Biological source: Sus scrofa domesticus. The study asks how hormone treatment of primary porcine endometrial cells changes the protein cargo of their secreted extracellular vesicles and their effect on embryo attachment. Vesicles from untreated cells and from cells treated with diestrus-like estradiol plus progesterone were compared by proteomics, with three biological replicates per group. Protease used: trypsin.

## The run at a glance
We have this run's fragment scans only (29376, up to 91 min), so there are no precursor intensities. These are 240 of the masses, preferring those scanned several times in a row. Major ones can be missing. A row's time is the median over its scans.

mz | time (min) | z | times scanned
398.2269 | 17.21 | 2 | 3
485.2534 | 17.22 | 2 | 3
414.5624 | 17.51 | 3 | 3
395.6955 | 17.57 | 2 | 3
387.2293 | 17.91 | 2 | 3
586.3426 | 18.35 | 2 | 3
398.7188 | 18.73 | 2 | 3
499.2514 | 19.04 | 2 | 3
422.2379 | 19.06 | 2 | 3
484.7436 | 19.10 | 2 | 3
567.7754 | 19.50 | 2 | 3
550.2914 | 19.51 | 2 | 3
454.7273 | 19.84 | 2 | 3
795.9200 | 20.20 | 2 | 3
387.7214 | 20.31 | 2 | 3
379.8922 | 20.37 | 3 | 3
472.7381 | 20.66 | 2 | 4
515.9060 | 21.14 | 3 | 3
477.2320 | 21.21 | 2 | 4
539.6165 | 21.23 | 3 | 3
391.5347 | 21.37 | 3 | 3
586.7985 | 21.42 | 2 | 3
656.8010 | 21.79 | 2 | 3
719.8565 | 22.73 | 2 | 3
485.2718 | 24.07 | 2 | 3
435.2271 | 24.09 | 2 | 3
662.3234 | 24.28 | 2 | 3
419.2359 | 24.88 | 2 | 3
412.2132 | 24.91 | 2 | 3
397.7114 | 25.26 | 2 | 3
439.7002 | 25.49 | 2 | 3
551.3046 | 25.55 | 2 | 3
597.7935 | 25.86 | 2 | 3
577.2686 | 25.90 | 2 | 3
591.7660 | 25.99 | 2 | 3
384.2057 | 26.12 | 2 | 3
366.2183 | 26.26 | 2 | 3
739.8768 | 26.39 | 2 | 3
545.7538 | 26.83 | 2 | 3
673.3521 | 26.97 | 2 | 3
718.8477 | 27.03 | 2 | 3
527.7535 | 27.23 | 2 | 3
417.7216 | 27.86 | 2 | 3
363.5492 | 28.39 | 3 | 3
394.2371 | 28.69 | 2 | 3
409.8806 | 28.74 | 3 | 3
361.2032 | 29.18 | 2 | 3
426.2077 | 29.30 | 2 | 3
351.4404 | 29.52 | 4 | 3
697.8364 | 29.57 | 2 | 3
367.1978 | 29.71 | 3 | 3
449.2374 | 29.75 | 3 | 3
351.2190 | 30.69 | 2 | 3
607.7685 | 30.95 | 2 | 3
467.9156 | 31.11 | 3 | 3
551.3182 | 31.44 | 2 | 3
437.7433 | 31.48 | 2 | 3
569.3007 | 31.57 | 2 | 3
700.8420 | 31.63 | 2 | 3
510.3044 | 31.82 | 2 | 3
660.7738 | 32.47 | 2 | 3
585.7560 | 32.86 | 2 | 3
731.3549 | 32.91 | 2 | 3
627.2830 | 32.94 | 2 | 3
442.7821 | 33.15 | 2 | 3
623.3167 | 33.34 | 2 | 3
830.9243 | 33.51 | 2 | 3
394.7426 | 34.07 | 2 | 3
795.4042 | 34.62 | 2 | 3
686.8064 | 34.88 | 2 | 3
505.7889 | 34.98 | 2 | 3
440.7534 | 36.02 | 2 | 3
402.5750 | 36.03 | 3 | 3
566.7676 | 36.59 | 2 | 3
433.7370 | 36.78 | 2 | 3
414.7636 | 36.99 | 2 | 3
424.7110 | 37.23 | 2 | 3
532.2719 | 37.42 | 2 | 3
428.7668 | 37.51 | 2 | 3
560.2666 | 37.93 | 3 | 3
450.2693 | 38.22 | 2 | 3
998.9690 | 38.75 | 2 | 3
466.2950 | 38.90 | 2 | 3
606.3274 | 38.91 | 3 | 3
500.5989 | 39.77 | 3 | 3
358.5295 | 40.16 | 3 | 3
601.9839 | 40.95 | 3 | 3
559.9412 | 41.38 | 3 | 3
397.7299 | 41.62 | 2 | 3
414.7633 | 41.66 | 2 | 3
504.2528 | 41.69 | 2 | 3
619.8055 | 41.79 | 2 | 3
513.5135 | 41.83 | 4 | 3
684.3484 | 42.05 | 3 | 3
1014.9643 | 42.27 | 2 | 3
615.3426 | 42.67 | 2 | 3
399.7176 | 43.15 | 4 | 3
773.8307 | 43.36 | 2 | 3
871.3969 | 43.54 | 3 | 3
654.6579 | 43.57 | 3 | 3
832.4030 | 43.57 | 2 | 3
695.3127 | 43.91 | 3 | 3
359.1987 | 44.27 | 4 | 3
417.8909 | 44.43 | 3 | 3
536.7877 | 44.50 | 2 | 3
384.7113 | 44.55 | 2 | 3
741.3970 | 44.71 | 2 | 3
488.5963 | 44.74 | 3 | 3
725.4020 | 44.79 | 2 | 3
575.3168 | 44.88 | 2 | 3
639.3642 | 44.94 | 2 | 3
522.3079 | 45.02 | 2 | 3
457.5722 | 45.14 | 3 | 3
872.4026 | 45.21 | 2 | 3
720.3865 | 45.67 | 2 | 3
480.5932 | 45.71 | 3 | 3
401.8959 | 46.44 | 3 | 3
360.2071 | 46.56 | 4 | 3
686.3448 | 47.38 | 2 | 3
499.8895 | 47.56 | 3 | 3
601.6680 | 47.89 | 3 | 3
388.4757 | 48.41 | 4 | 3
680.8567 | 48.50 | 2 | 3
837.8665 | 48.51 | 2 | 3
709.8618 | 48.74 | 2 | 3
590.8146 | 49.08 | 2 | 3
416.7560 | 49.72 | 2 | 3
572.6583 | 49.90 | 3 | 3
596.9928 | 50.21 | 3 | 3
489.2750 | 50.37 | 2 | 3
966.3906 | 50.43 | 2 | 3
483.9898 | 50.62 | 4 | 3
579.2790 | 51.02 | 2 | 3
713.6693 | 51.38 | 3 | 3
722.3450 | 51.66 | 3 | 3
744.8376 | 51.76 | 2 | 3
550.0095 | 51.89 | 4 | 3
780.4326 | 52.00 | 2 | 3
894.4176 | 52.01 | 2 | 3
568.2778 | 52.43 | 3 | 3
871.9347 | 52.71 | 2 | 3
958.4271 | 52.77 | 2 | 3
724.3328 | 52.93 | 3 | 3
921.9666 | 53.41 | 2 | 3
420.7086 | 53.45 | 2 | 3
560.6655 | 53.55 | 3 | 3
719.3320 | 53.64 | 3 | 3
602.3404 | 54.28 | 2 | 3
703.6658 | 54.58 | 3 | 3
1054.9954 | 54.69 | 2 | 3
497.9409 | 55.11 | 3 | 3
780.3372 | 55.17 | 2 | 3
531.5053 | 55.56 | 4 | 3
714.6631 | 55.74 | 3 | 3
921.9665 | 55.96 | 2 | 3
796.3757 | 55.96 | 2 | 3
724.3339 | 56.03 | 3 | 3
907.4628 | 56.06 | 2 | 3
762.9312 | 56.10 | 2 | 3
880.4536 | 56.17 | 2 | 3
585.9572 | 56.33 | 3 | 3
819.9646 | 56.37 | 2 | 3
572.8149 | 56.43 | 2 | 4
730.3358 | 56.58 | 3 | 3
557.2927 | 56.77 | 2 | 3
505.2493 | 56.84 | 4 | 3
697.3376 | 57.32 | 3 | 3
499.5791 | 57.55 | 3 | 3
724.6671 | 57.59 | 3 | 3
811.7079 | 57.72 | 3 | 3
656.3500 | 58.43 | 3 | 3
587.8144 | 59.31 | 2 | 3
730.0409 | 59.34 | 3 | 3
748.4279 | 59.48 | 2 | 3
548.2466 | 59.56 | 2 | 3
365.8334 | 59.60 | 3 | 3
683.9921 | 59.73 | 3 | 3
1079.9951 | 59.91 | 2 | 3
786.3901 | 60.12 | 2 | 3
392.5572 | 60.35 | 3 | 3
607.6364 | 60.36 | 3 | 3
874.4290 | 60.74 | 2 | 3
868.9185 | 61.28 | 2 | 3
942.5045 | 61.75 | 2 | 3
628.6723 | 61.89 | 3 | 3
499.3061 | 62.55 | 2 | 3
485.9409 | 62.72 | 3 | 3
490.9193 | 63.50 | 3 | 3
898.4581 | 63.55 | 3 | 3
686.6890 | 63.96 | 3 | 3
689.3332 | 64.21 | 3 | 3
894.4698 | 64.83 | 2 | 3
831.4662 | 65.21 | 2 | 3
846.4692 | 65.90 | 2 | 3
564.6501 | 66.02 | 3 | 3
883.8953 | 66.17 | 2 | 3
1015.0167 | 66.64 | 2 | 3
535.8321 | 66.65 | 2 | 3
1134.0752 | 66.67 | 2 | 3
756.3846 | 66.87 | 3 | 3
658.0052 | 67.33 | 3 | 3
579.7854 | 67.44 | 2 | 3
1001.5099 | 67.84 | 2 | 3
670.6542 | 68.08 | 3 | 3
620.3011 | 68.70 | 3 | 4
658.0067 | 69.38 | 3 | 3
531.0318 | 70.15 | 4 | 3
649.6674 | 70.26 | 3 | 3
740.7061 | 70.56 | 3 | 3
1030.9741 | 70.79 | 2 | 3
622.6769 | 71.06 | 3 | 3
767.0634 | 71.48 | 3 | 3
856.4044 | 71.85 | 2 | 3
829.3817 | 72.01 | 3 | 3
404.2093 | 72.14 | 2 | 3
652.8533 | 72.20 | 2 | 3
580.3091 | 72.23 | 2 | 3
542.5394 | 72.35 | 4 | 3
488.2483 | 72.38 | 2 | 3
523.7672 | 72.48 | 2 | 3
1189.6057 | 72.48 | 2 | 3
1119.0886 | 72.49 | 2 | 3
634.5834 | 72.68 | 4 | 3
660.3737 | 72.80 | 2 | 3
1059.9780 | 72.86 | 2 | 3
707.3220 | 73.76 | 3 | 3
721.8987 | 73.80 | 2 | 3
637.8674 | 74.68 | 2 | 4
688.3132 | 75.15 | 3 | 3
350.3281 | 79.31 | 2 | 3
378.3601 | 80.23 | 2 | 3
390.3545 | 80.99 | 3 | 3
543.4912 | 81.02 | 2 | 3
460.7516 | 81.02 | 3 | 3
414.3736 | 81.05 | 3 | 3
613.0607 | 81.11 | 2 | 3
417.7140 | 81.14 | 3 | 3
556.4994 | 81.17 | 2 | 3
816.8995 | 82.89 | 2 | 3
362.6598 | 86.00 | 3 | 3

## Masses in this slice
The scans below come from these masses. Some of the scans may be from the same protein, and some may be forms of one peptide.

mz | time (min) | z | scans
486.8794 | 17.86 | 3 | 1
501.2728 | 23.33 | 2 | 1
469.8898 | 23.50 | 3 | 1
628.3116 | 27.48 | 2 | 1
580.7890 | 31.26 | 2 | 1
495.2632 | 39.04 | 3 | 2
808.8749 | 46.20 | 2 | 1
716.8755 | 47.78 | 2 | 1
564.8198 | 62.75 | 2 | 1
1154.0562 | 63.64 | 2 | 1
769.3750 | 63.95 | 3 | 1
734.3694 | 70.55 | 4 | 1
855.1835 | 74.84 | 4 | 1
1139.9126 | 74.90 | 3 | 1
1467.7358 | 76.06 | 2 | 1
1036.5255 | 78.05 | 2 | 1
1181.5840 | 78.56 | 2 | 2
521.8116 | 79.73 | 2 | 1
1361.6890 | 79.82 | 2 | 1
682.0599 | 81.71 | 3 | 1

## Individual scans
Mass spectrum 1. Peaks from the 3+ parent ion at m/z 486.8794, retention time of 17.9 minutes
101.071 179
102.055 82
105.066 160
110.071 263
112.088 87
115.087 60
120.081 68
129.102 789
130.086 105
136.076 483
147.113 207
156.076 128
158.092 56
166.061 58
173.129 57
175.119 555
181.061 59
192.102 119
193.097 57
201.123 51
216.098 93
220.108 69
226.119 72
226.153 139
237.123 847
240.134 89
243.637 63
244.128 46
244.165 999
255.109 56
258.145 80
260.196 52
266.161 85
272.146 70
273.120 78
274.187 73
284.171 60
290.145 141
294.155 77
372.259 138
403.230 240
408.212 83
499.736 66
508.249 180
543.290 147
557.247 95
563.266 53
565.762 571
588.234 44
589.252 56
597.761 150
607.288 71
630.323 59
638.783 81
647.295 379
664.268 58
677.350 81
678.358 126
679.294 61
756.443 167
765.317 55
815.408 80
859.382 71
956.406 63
Plausible peptides:
  TYDRDNSGM[Oxidation]IDR - firm
Annotated peaks: imm. R-NH3 at 112.088; imm. Y at 136.076; y1-NH3 at 158.092; y1 at 175.119; a2 at 237.123; y2-NH3 at 273.120; y2 at 290.145; y3 at 403.230; y5-CH4SO at 543.290; y10-CH4SO^2 at 565.762; y10-NH3^2 at 589.252; y10^2 at 597.761; y5 at 607.288; y6-CH4SO at 630.323; y11-CH4SO^2 at 647.295; y11^2 at 679.294; b6 at 765.317

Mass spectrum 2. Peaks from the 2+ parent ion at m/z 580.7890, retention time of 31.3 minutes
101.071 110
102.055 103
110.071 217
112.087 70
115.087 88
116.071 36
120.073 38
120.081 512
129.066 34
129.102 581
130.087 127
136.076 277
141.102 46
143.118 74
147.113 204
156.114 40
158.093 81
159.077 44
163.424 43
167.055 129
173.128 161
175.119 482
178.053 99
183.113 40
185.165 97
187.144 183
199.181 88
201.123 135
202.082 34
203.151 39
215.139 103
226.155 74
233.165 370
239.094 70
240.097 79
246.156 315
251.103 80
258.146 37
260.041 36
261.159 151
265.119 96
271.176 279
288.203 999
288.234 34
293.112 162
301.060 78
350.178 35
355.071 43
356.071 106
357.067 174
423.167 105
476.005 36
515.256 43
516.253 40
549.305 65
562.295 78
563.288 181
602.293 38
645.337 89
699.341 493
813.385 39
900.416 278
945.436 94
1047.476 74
Plausible peptides:
  IFSNPSGPDAR - firm
Annotated peaks: imm. R-NH3 at 112.087; imm. F at 120.081; y1-NH3 at 158.093; y1 at 175.119; a2 at 233.165; y2 at 246.156; b2 at 261.159; y7^2 at 350.178; y5 at 515.256; y6 at 602.293; y7 at 699.341; y8 at 813.385; y9 at 900.416; y10 at 1047.476

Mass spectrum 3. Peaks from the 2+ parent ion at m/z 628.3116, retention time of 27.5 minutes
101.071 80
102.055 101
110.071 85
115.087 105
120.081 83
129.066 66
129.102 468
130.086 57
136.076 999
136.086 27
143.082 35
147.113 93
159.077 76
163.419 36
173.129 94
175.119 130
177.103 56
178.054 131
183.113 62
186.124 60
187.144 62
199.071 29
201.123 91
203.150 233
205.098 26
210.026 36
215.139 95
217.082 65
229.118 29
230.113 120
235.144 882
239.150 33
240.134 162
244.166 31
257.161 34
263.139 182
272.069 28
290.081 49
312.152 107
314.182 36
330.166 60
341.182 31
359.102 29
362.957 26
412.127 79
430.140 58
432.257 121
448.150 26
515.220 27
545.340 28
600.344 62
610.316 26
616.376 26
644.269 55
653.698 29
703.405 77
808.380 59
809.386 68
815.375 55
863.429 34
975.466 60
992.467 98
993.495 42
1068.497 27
Plausible peptides: none found

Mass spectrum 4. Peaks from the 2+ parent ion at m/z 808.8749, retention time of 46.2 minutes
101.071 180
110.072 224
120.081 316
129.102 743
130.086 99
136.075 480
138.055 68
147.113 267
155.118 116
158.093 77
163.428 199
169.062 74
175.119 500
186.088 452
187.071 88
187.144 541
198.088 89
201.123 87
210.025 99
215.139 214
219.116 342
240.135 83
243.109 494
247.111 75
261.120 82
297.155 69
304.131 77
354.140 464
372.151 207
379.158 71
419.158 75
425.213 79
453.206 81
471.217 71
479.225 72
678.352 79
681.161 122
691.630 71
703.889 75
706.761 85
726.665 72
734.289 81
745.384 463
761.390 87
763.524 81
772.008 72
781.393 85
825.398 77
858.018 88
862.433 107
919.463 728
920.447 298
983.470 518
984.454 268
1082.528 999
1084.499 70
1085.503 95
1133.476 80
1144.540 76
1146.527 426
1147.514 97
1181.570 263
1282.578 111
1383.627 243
Plausible peptides:
  EGGQVYGTM[Oxidation]GGM[Dioxidation]LIR - good
Annotated peaks: imm. Q at 101.071; imm. Y at 136.075; y1-NH3 at 158.093; b2-H2O at 169.062; y1 at 175.119; b2 at 187.071; int GGQ at 243.109; b4-H2O at 354.140; b4 at 372.151; b5-H2O at 453.206; b5 at 471.217; y6 at 678.352; y7 at 825.398; y9-CH4SO at 919.463; y9 at 983.470; y10-CH4SO at 1082.528; y10 at 1146.527

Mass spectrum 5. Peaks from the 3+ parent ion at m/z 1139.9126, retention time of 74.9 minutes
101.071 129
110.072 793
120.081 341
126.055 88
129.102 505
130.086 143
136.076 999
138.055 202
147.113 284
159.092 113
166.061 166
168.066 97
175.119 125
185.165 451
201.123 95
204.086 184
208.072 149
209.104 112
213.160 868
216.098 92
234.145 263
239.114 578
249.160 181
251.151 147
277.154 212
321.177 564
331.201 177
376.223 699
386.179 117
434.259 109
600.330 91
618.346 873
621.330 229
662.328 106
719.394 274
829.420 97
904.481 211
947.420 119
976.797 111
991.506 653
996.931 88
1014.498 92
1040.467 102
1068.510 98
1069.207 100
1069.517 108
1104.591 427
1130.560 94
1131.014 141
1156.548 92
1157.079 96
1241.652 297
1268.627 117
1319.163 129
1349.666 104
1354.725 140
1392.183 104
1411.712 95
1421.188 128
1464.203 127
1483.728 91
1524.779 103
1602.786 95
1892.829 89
Plausible peptides:
  VLYLSGFTTKDEGIYAC[+71.0371]ELHLSGQTPSISSK as its M+2 isotope - good
Annotated peaks: imm. Q at 101.071; imm. H at 110.072; imm. F at 120.081; y1-H2O at 129.102; y1-NH3 at 130.086; imm. Y at 136.076; y1 at 147.113; a2 at 185.165; int LS at 201.123; b2 at 213.160; y2 at 234.145; int LY-CO at 249.160; int LH at 251.151; int LY at 277.154; y3 at 321.177; b3 at 376.223; y4 at 434.259; y6-H2O at 600.330; y6 at 618.346; y12^2 at 621.330; y7 at 719.394; y15^2 at 829.420; y9 at 904.481; y10 at 991.506; y11 at 1104.591; y12 at 1241.652; y13 at 1354.725; y25^2 at 1392.183; b13 at 1411.712; y27^2 at 1464.203

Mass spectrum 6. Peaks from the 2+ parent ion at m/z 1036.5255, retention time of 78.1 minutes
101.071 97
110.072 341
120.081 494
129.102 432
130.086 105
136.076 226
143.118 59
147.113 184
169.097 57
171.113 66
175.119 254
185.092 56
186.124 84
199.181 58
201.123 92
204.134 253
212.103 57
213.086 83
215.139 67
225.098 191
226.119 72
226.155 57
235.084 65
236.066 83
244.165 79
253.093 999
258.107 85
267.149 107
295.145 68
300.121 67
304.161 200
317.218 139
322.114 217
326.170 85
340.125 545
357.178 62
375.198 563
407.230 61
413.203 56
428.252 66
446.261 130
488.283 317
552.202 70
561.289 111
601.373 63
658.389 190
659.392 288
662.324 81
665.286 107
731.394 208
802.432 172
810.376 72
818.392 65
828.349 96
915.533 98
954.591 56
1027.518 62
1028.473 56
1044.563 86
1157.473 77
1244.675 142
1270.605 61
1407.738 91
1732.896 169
Plausible peptides:
  DHSPDLYSLELAGLDEIGK - good
Annotated peaks: imm. H at 110.072; y1-H2O at 129.102; y1-NH3 at 130.086; imm. Y at 136.076; int GL-CO at 143.118; y1 at 147.113; int GL at 171.113; int SP at 185.092; y2-H2O at 186.124; int SL at 201.123; y2 at 204.134; int PD at 213.086; a2 at 225.098; b2-H2O at 235.084; b2 at 253.093; int SPD at 300.121; y3 at 317.218; b3-H2O at 322.114; int PDL at 326.170; b3 at 340.125; int AGLD at 357.178; int SPDL at 413.203; y4-H2O at 428.252; y4 at 446.261; b5 at 552.202; y5 at 561.289; b6 at 665.286; y7 at 731.394; y8 at 802.432; b7 at 828.349; prec-H2O^2 at 1027.518; b9 at 1028.473; y10 at 1044.563; y12 at 1244.675; b11 at 1270.605; y13 at 1407.738; y16 at 1732.896

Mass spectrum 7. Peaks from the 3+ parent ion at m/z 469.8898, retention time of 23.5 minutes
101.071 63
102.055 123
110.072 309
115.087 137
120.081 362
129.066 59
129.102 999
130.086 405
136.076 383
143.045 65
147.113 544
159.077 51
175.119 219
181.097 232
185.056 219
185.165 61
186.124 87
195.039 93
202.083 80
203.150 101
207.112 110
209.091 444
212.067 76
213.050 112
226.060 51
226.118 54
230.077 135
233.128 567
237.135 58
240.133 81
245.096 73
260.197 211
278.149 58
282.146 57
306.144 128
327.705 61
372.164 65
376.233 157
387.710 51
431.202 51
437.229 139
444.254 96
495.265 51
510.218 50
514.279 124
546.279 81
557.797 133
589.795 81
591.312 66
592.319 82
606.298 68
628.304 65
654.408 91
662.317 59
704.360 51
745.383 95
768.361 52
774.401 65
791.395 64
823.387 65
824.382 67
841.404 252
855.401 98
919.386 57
Plausible peptides:
  DNSGM[Oxidation]IDRNELK - firm
Annotated peaks: imm. E at 102.055; y1-H2O at 129.102; y1-NH3 at 130.086; y1 at 147.113; a2 at 202.083; b2-H2O at 212.067; b2-NH3 at 213.050; b2 at 230.077; y2 at 260.197; y6^2 at 387.710; y7^2 at 444.254; b9^2 at 510.218; y9-CH4SO^2 at 514.279; y9^2 at 546.279; y10-CH4SO^2 at 557.797; y10^2 at 589.795

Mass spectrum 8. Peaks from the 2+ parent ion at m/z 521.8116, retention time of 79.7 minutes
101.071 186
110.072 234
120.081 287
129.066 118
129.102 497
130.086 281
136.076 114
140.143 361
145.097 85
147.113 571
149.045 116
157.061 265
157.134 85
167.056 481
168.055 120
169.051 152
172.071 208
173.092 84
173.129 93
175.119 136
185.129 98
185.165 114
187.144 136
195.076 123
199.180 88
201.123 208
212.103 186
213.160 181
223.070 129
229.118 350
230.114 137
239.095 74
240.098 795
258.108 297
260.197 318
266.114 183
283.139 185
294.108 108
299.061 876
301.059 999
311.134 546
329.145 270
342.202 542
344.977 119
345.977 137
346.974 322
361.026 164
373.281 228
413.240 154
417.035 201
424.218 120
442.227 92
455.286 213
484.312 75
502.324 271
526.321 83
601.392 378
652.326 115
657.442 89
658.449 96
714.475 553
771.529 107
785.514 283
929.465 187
Plausible peptides:
  ALEVQELLK - good
Annotated peaks: imm. Q at 101.071; y1-H2O at 129.102; y1-NH3 at 130.086; y1 at 147.113; a2 at 157.134; b2 at 185.129; y2 at 260.197; y3 at 373.281; b4 at 413.240; y4-H2O at 484.312; y4 at 502.324; b6-H2O at 652.326

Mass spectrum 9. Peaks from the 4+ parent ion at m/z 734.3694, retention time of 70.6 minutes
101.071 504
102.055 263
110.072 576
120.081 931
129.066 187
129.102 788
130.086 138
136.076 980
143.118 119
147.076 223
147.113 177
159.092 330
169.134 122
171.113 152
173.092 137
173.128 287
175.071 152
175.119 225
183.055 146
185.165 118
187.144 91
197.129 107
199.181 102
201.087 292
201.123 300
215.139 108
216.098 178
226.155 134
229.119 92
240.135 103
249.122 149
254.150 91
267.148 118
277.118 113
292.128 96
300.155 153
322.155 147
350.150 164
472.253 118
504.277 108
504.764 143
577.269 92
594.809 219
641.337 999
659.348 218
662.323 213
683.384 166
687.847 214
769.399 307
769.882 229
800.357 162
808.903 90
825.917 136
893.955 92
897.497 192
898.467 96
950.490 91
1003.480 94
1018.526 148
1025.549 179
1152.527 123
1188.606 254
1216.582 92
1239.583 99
Plausible peptides:
  SSQSLLHSDGASLLYWYQQKPGQSPR as its M+1 isotope - good
Annotated peaks: imm. Q at 101.071; imm. H at 110.072; imm. Y at 136.076; a2 at 147.076; imm. W at 159.092; b2 at 175.071; y1 at 175.119; int GAS at 216.098; y9-H2O^2 at 504.277; y9-NH3^2 at 504.764; y10^2 at 594.809; y6 at 641.337; y11^2 at 687.847; y13^2 at 825.917; y8 at 897.497; y9 at 1025.549; b12-H2O at 1152.527; y10 at 1188.606

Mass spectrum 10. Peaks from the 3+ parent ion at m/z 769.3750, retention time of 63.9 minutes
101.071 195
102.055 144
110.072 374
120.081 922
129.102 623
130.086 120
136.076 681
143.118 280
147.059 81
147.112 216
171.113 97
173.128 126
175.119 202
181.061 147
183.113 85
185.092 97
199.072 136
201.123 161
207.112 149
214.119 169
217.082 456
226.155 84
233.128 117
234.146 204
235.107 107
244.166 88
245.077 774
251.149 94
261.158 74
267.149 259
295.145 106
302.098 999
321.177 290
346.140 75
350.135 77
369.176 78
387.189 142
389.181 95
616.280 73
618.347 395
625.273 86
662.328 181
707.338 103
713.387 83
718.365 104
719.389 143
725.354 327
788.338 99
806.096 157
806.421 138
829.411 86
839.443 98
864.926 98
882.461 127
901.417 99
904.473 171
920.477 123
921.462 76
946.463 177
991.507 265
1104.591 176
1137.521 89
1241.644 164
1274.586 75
Plausible peptides:
  DEGIYAC[+71.0371]ELHLSGQTPSISSK - good
Annotated peaks: imm. Q at 101.071; imm. E at 102.055; imm. H at 110.072; y1-H2O at 129.102; y1-NH3 at 130.086; imm. Y at 136.076; int GI-CO at 143.118; y1 at 147.112; int GI at 171.113; int LS-CO at 173.128; int LS-H2O at 183.113; int PS at 185.092; int LS at 201.123; int YA-CO at 207.112; a2 at 217.082; y2 at 234.146; int YA at 235.107; b2 at 245.077; int LH at 251.149; b3 at 302.098; y3 at 321.177; y6 at 618.347; y7 at 719.389; y15^2 at 829.411; y16^2 at 864.926; y9 at 904.473; y17^2 at 946.463; y10 at 991.507; y11 at 1104.591; y12 at 1241.644

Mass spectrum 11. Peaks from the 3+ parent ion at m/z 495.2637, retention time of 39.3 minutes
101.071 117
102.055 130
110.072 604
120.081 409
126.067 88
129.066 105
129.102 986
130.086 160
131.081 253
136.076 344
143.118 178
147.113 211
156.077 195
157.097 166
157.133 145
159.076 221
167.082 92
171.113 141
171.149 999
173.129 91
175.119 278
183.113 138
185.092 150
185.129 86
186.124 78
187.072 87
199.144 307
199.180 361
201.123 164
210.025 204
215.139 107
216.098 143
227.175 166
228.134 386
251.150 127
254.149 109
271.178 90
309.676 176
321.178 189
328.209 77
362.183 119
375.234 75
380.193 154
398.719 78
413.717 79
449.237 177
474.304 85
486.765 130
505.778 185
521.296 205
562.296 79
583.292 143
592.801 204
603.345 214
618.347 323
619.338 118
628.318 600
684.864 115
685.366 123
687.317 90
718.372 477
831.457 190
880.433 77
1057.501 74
Relative to scan 10, the neutral mass is about 822.33 Da lighter. Shared peaks include that scan's y1, y3 and y6.
Plausible peptides:
  ELHLSGQTPSISSK - good
Annotated peaks: imm. Q at 101.071; a1 at 102.055; imm. H at 110.072; y1-H2O at 129.102; y1-NH3 at 130.086; y1 at 147.113; a2 at 215.139; y6^2 at 309.676; y3 at 321.178; b3-H2O at 362.183; b3 at 380.193; y5 at 521.296; b5-H2O at 562.296; y6 at 618.347

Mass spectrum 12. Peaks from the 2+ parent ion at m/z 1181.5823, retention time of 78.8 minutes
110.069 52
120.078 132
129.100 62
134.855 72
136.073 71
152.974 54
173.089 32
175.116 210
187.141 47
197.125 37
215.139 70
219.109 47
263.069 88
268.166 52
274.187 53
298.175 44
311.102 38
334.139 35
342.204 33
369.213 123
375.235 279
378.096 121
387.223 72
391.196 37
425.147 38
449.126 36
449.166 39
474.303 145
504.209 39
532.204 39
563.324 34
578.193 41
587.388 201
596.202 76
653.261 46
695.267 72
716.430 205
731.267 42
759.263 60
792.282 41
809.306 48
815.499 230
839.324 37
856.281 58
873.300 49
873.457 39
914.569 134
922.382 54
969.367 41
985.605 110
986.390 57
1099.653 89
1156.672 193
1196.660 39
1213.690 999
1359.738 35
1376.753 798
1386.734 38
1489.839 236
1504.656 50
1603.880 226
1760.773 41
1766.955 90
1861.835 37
Plausible peptides:
  FADDM[Oxidation]YNLYGGNAVVELVTVR - good
Annotated peaks: imm. F at 120.078; imm. Y at 136.073; y1 at 175.116; b2 at 219.109; int DM[Oxidation] at 263.069; y2 at 274.187; b3 at 334.139; int VEL at 342.204; y3 at 375.235; int DDM[Oxidation] at 378.096; int YNL at 391.196; int M[Oxidation]YN at 425.147; b4 at 449.166; y4 at 474.303; b5-CH4SO at 532.204; b5-H2O at 578.193; y5 at 587.388; b5 at 596.202; b6-CH4SO at 695.267; y6 at 716.430; a6 at 731.267; b6 at 759.263; b7-CH4SO at 809.306; y7 at 815.499; b7-NH3 at 856.281; b7 at 873.300; y8 at 914.569; b8-NH3 at 969.367; y9 at 985.605; b8 at 986.390; y10 at 1099.653; y11 at 1156.672; y12-NH3 at 1196.660; y12 at 1213.690; y13-NH3 at 1359.738; y13 at 1376.753; y14 at 1489.839; y15 at 1603.880; y16 at 1766.955

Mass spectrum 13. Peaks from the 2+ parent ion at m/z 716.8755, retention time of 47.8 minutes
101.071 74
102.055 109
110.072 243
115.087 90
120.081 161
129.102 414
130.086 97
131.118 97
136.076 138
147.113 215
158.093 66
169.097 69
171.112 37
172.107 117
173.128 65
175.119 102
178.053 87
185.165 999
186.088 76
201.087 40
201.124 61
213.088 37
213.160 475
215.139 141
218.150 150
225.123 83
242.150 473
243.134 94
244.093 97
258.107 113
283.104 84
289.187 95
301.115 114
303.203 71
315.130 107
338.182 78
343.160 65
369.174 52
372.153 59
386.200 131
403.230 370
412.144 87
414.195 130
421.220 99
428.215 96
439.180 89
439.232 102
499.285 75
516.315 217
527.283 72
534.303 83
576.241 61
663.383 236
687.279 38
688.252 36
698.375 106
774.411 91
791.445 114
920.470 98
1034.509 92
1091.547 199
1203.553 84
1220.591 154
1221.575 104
Plausible peptides:
  VLEGNEQFINAAK - firm
Annotated peaks: imm. Q at 101.071; imm. E at 102.055; imm. F at 120.081; y1-H2O at 129.102; y1-NH3 at 130.086; y1 at 147.113; int NA-CO at 158.093; a2 at 185.165; int NA at 186.088; y2-NH3 at 201.124; b2 at 213.160; int LE-CO at 215.139; y2 at 218.150; int LE-H2O at 225.123; int LE at 243.134; int NE at 244.093; int EQ at 258.107; int EGN-H2O at 283.104; y3 at 289.187; int EGN at 301.115; int NEQ at 372.153; y4-NH3 at 386.200; y4 at 403.230; int LEGN at 414.195; y5-NH3 at 499.285; y5 at 516.315; y6 at 663.383; y7-NH3 at 774.411; y7 at 791.445; y10 at 1091.547; y11-NH3 at 1203.553; y11 at 1220.591

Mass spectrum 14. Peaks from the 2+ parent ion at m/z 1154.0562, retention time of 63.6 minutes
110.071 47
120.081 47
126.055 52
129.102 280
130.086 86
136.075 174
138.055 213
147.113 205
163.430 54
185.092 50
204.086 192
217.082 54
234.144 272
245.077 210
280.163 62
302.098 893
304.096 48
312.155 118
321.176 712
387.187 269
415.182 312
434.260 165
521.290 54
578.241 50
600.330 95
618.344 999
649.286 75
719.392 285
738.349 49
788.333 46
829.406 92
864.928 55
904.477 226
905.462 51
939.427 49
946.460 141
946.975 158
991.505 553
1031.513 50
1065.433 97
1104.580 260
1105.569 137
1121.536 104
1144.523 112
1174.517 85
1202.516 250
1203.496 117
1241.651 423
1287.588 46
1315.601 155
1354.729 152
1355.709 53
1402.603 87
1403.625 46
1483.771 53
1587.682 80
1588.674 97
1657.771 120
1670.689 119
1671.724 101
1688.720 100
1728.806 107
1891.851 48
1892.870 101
Plausible peptides:
  DEGIYAC[+71.0371]ELHLSGQTPSISSK as its M+1 isotope - good
Annotated peaks: imm. H at 110.071; y1-H2O at 129.102; y1-NH3 at 130.086; imm. Y at 136.075; y1 at 147.113; int PS at 185.092; a2 at 217.082; y2 at 234.144; b2 at 245.077; b3 at 302.098; int C[+71.0371]E at 304.096; y3 at 321.176; a4 at 387.187; b4 at 415.182; y4 at 434.260; y5 at 521.290; b5 at 578.241; y6-H2O at 600.330; y6 at 618.344; b6 at 649.286; y7 at 719.392; y15^2 at 829.406; y16^2 at 864.928; y9 at 904.477; y17^2 at 946.460; y10 at 991.505; y19^2 at 1031.513; y11 at 1104.580; a10 at 1174.517; b10 at 1202.516; y12 at 1241.651; b11 at 1315.601; y13 at 1354.729; y14 at 1483.771; b14 at 1587.682; b14+i at 1588.674; b15-NH3 at 1671.724

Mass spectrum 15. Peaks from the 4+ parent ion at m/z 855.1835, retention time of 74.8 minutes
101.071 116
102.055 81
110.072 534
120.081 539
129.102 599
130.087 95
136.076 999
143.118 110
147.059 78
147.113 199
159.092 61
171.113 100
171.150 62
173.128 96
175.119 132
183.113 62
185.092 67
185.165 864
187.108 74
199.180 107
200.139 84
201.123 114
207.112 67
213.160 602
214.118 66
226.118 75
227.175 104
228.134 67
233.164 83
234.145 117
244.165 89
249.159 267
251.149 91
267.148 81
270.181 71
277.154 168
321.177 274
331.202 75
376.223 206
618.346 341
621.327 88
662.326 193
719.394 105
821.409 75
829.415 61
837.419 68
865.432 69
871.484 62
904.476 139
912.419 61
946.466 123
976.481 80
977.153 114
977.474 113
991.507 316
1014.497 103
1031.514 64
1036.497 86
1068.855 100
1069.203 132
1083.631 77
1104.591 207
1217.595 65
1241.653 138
Plausible peptides:
  VLYLSGFTTKDEGIYAC[+71.0371]ELHLSGQTPSISSK as its M+2 isotope - good
Annotated peaks: imm. Q at 101.071; imm. E at 102.055; imm. H at 110.072; imm. F at 120.081; y1-H2O at 129.102; y1-NH3 at 130.087; imm. Y at 136.076; int GI-CO at 143.118; y1 at 147.113; int GI at 171.113; int LS-CO at 173.128; int LS-H2O at 183.113; int PS at 185.092; a2 at 185.165; int LS at 201.123; b2 at 213.160; y2 at 234.145; int LY-CO at 249.159; int LH at 251.149; int LY at 277.154; y3 at 321.177; b3 at 376.223; y6 at 618.346; y12^2 at 621.327; y7 at 719.394; y15^2 at 829.415; y9 at 904.476; y17^2 at 946.466; y27^3 at 976.481; y10 at 991.507; y11 at 1104.591; y22^2 at 1217.595; y12 at 1241.653

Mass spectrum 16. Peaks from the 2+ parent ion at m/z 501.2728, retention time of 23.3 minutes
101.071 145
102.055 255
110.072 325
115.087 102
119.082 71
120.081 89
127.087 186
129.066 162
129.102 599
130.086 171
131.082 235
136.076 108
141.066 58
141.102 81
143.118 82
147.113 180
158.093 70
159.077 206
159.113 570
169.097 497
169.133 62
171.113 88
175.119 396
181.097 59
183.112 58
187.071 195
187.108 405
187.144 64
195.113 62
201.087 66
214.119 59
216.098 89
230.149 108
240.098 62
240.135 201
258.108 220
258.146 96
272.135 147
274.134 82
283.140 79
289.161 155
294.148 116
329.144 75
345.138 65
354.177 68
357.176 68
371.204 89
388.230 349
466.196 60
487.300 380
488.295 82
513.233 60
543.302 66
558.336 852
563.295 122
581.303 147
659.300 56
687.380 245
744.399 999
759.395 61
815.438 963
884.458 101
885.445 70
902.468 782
Plausible peptides:
  VSAGEAVVNR - firm
Annotated peaks: int AG-CO at 101.071; imm. E at 102.055; int AG at 129.066; int SA-CO at 131.082; int SA-H2O at 141.066; int AV-CO at 143.118; y1-NH3 at 158.093; int SA at 159.077; a2 at 159.113; b2-H2O at 169.097; int AV at 171.113; y1 at 175.119; int GE at 187.071; b2 at 187.108; int EA at 201.087; int VN at 214.119; int SAG at 216.098; a3 at 230.149; int AGE-H2O at 240.098; b3-H2O at 240.135; int AGE at 258.108; b3 at 258.146; y2-NH3 at 272.135; y2 at 289.161; int AGEA at 329.144; int SAGE at 345.138; int GEAV at 357.176; y3-NH3 at 371.204; y3 at 388.230; y4 at 487.300; y5 at 558.336; y6 at 687.380; y7 at 744.399; y8 at 815.438; y9-H2O at 884.458; y9-NH3 at 885.445; y9 at 902.468

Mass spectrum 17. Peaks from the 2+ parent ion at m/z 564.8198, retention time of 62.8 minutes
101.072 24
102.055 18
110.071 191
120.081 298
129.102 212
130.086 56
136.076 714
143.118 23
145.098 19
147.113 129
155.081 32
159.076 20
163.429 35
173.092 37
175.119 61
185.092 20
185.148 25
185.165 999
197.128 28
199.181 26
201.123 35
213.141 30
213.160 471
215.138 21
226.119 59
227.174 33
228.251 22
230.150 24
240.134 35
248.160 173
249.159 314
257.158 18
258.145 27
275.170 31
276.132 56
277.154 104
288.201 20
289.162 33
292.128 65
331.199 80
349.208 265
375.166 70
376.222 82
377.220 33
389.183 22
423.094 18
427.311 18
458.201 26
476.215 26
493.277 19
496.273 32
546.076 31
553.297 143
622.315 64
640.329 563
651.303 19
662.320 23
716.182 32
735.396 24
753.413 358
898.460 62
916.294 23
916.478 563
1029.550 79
Plausible peptides:
  VLYLSGFTTK - firm
Annotated peaks: imm. F at 120.081; y1-H2O at 129.102; y1-NH3 at 130.086; imm. Y at 136.076; y1 at 147.113; a2 at 185.165; int LS at 201.123; b2 at 213.160; y2-H2O at 230.150; int LSG-H2O at 240.134; y2 at 248.160; int LSG at 258.145; y5^2 at 277.154; int SGF at 292.128; y3-H2O at 331.199; y3 at 349.208; b3 at 376.222; y4 at 496.273; y5 at 553.297; y6-H2O at 622.315; y6 at 640.329; y7-H2O at 735.396; y7 at 753.413; y8-H2O at 898.460; y8 at 916.478; y9 at 1029.550

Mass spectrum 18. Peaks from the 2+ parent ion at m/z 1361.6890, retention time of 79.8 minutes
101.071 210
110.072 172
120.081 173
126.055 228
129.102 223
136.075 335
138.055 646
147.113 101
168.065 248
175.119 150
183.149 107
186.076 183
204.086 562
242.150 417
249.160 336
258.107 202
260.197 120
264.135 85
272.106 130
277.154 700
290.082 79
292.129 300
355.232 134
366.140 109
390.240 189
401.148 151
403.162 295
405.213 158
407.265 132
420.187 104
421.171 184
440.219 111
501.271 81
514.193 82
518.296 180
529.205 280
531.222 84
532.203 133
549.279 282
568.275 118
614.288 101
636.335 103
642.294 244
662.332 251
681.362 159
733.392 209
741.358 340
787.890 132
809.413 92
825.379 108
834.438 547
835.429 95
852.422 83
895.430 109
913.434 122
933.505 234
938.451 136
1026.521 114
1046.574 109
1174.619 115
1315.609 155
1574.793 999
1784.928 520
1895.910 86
Plausible peptides:
  YLLQYQEPIPC[+71.0371]EQLVTALC[+71.0371]DIK - good
Annotated peaks: imm. Q at 101.071; y1-H2O at 129.102; imm. Y at 136.075; y1 at 147.113; int LQ at 242.150; a2 at 249.160; int QE at 258.107; y2 at 260.197; int QY-CO at 264.135; int PC[+71.0371] at 272.106; b2 at 277.154; int C[+71.0371]D at 290.082; int QY at 292.129; int LLQ at 355.232; b3 at 390.240; int PC[+71.0371]E at 401.148; int LC[+71.0371]D at 403.162; int LQY at 405.213; int QYQ at 420.187; int YQE at 421.171; b4-NH3 at 501.271; b4 at 518.296; int PC[+71.0371]EQ at 529.205; int PC[+71.0371]EQL at 642.294; b5 at 681.362; y6 at 733.392; int PC[+71.0371]EQLV at 741.358; y13^2 at 787.890; b6 at 809.413; y7 at 834.438; y14-H2O^2 at 835.429; y8 at 933.505; b7 at 938.451; y13 at 1574.793; y15 at 1784.928

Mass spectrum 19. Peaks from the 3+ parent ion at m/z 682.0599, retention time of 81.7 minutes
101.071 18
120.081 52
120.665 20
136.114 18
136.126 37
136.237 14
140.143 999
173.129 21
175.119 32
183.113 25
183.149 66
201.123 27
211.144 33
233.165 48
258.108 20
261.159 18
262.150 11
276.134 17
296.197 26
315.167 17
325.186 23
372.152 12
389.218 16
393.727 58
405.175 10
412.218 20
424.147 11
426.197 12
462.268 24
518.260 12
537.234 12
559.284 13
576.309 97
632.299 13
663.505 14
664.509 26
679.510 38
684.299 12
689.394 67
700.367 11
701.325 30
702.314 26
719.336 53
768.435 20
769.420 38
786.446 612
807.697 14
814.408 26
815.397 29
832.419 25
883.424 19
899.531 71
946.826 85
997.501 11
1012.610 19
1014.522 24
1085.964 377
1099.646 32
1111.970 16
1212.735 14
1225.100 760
Plausible peptides:
  LFQENSILSLLPLNSLSR - good
Annotated peaks: imm. Q at 101.071; imm. F at 120.081; y1 at 175.119; a2 at 233.165; b2 at 261.159; y2 at 262.150; int NSI at 315.167; int PLN at 325.186; int QEN at 372.152; b3 at 389.218; y7^2 at 393.727; int FQE at 405.175; int PLNS at 412.218; y4 at 462.268; b4 at 518.260; y5-NH3 at 559.284; y5 at 576.309; b5 at 632.299; y6 at 689.394; b6-H2O at 701.325; b6-NH3 at 702.314; b6 at 719.336; y7-H2O at 768.435; y7-NH3 at 769.420; y7 at 786.446; b7-H2O at 814.408; b7-NH3 at 815.397; b7 at 832.419; y8 at 899.531; y9 at 1012.610; b9-H2O at 1014.522; y10 at 1099.646; y11 at 1212.735

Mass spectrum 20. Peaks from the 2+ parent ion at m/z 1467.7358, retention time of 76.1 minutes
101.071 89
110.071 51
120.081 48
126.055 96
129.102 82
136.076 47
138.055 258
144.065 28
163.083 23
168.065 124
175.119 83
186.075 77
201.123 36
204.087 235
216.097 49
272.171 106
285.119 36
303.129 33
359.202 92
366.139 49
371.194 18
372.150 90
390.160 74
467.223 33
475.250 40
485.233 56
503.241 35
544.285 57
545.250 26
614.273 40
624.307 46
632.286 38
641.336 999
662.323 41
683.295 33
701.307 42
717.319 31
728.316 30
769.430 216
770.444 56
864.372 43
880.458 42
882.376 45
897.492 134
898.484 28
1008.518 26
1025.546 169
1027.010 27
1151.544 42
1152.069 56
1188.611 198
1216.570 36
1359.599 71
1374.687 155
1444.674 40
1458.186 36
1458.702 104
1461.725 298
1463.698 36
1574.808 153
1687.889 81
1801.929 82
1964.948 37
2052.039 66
Plausible peptides:
  SSQSLLHSDGASLLYWYQQKPGQSPR as its M+1 isotope - firm
Annotated peaks: imm. Q at 101.071; imm. H at 110.071; imm. Y at 136.076; y1 at 175.119; int SL at 201.123; int SQ at 216.097; y2 at 272.171; b3-H2O at 285.119; b3 at 303.129; y3 at 359.202; b4-H2O at 372.150; b4 at 390.160; int PGQSP at 467.223; a5 at 475.250; b5-H2O at 485.233; b5 at 503.241; y5 at 544.285; y6-NH3 at 624.307; y6 at 641.336; y7 at 769.430; y8-NH3 at 880.458; y8 at 897.492; y9-NH3 at 1008.518; y9 at 1025.546; y10 at 1188.611; y11 at 1374.687; prec-NH3^2 at 1458.702

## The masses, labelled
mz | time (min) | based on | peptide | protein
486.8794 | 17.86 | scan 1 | TYDRDNSGM[Oxidation]IDR | PDCD6
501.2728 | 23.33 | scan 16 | VSAGEAVVNR | PSMB9
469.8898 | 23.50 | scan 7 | DNSGM[Oxidation]IDRNELK | PDCD6
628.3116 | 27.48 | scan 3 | unknown | -
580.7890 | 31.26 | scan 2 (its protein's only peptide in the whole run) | IFSNPSGPDAR | Phosphoethanolamine/phosphocholine phosphatase (A0A8D1TQQ3) (rests on one peptide)
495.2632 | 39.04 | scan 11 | ELHLSGQTPSISSK | THY1
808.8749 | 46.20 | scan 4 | EGGQVYGTM[Oxidation]GGM[Dioxidation]LIR | PSMB9
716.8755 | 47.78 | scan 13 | VLEGNEQFINAAK | Trypsin (P00761)
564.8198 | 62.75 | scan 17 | VLYLSGFTTK | THY1
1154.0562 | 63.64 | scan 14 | DEGIYAC[+71.0371]ELHLSGQTPSISSK as its M+1 isotope | THY1
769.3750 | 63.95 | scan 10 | DEGIYAC[+71.0371]ELHLSGQTPSISSK | THY1
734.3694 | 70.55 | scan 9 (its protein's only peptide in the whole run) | SSQSLLHSDGASLLYWYQQKPGQSPR as its M+1 isotope | Ig-like domain-containing protein (A0A8D1HDG9) (rests on one peptide)
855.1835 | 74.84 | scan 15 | VLYLSGFTTKDEGIYAC[+71.0371]ELHLSGQTPSISSK as its M+2 isotope | THY1
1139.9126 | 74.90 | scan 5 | VLYLSGFTTKDEGIYAC[+71.0371]ELHLSGQTPSISSK as its M+2 isotope | THY1
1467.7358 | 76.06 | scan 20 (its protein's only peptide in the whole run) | SSQSLLHSDGASLLYWYQQKPGQSPR as its M+1 isotope | Ig-like domain-containing protein (A0A8D1HDG9) (rests on one peptide)
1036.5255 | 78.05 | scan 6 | DHSPDLYSLELAGLDEIGK | ATP6AP2
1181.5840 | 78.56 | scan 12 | FADDM[Oxidation]YNLYGGNAVVELVTVR | ATP6AP2
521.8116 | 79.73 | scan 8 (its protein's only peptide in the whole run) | ALEVQELLK | Transport and golgi organization 6 homolog (A0A8D0MK53) (rests on one peptide)
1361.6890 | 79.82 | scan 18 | YLLQYQEPIPC[+71.0371]EQLVTALC[+71.0371]DIK | PSMA4
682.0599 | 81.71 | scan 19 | LFQENSILSLLPLNSLSR | ATP6AP2

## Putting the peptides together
- Scans 1 and 7: 2 peptides of Programmed cell death protein 6 (PDCD6, A0A8D1IS48). These scans cover residues 239-254 of its 329 residues.
- Scans 4 and 16: 2 peptides of Proteasome subunit beta (PSMB9, A0A8D0M8D0). These scans cover residues 40-49 and 127-141 of its 219 residues.
- Scans 5, 10, 11, 14, 15 and 17: 4 peptides of Thy-1 membrane glycoprotein (THY1, A0A287B2P9). These scans cover residues 88-118 of its 280 residues.
- Scans 6, 12 and 19: 3 peptides of Renin receptor (ATP6AP2, A0A8D0HWR8). These scans cover residues 161-178, 209-227 and 250-270 of its 353 residues.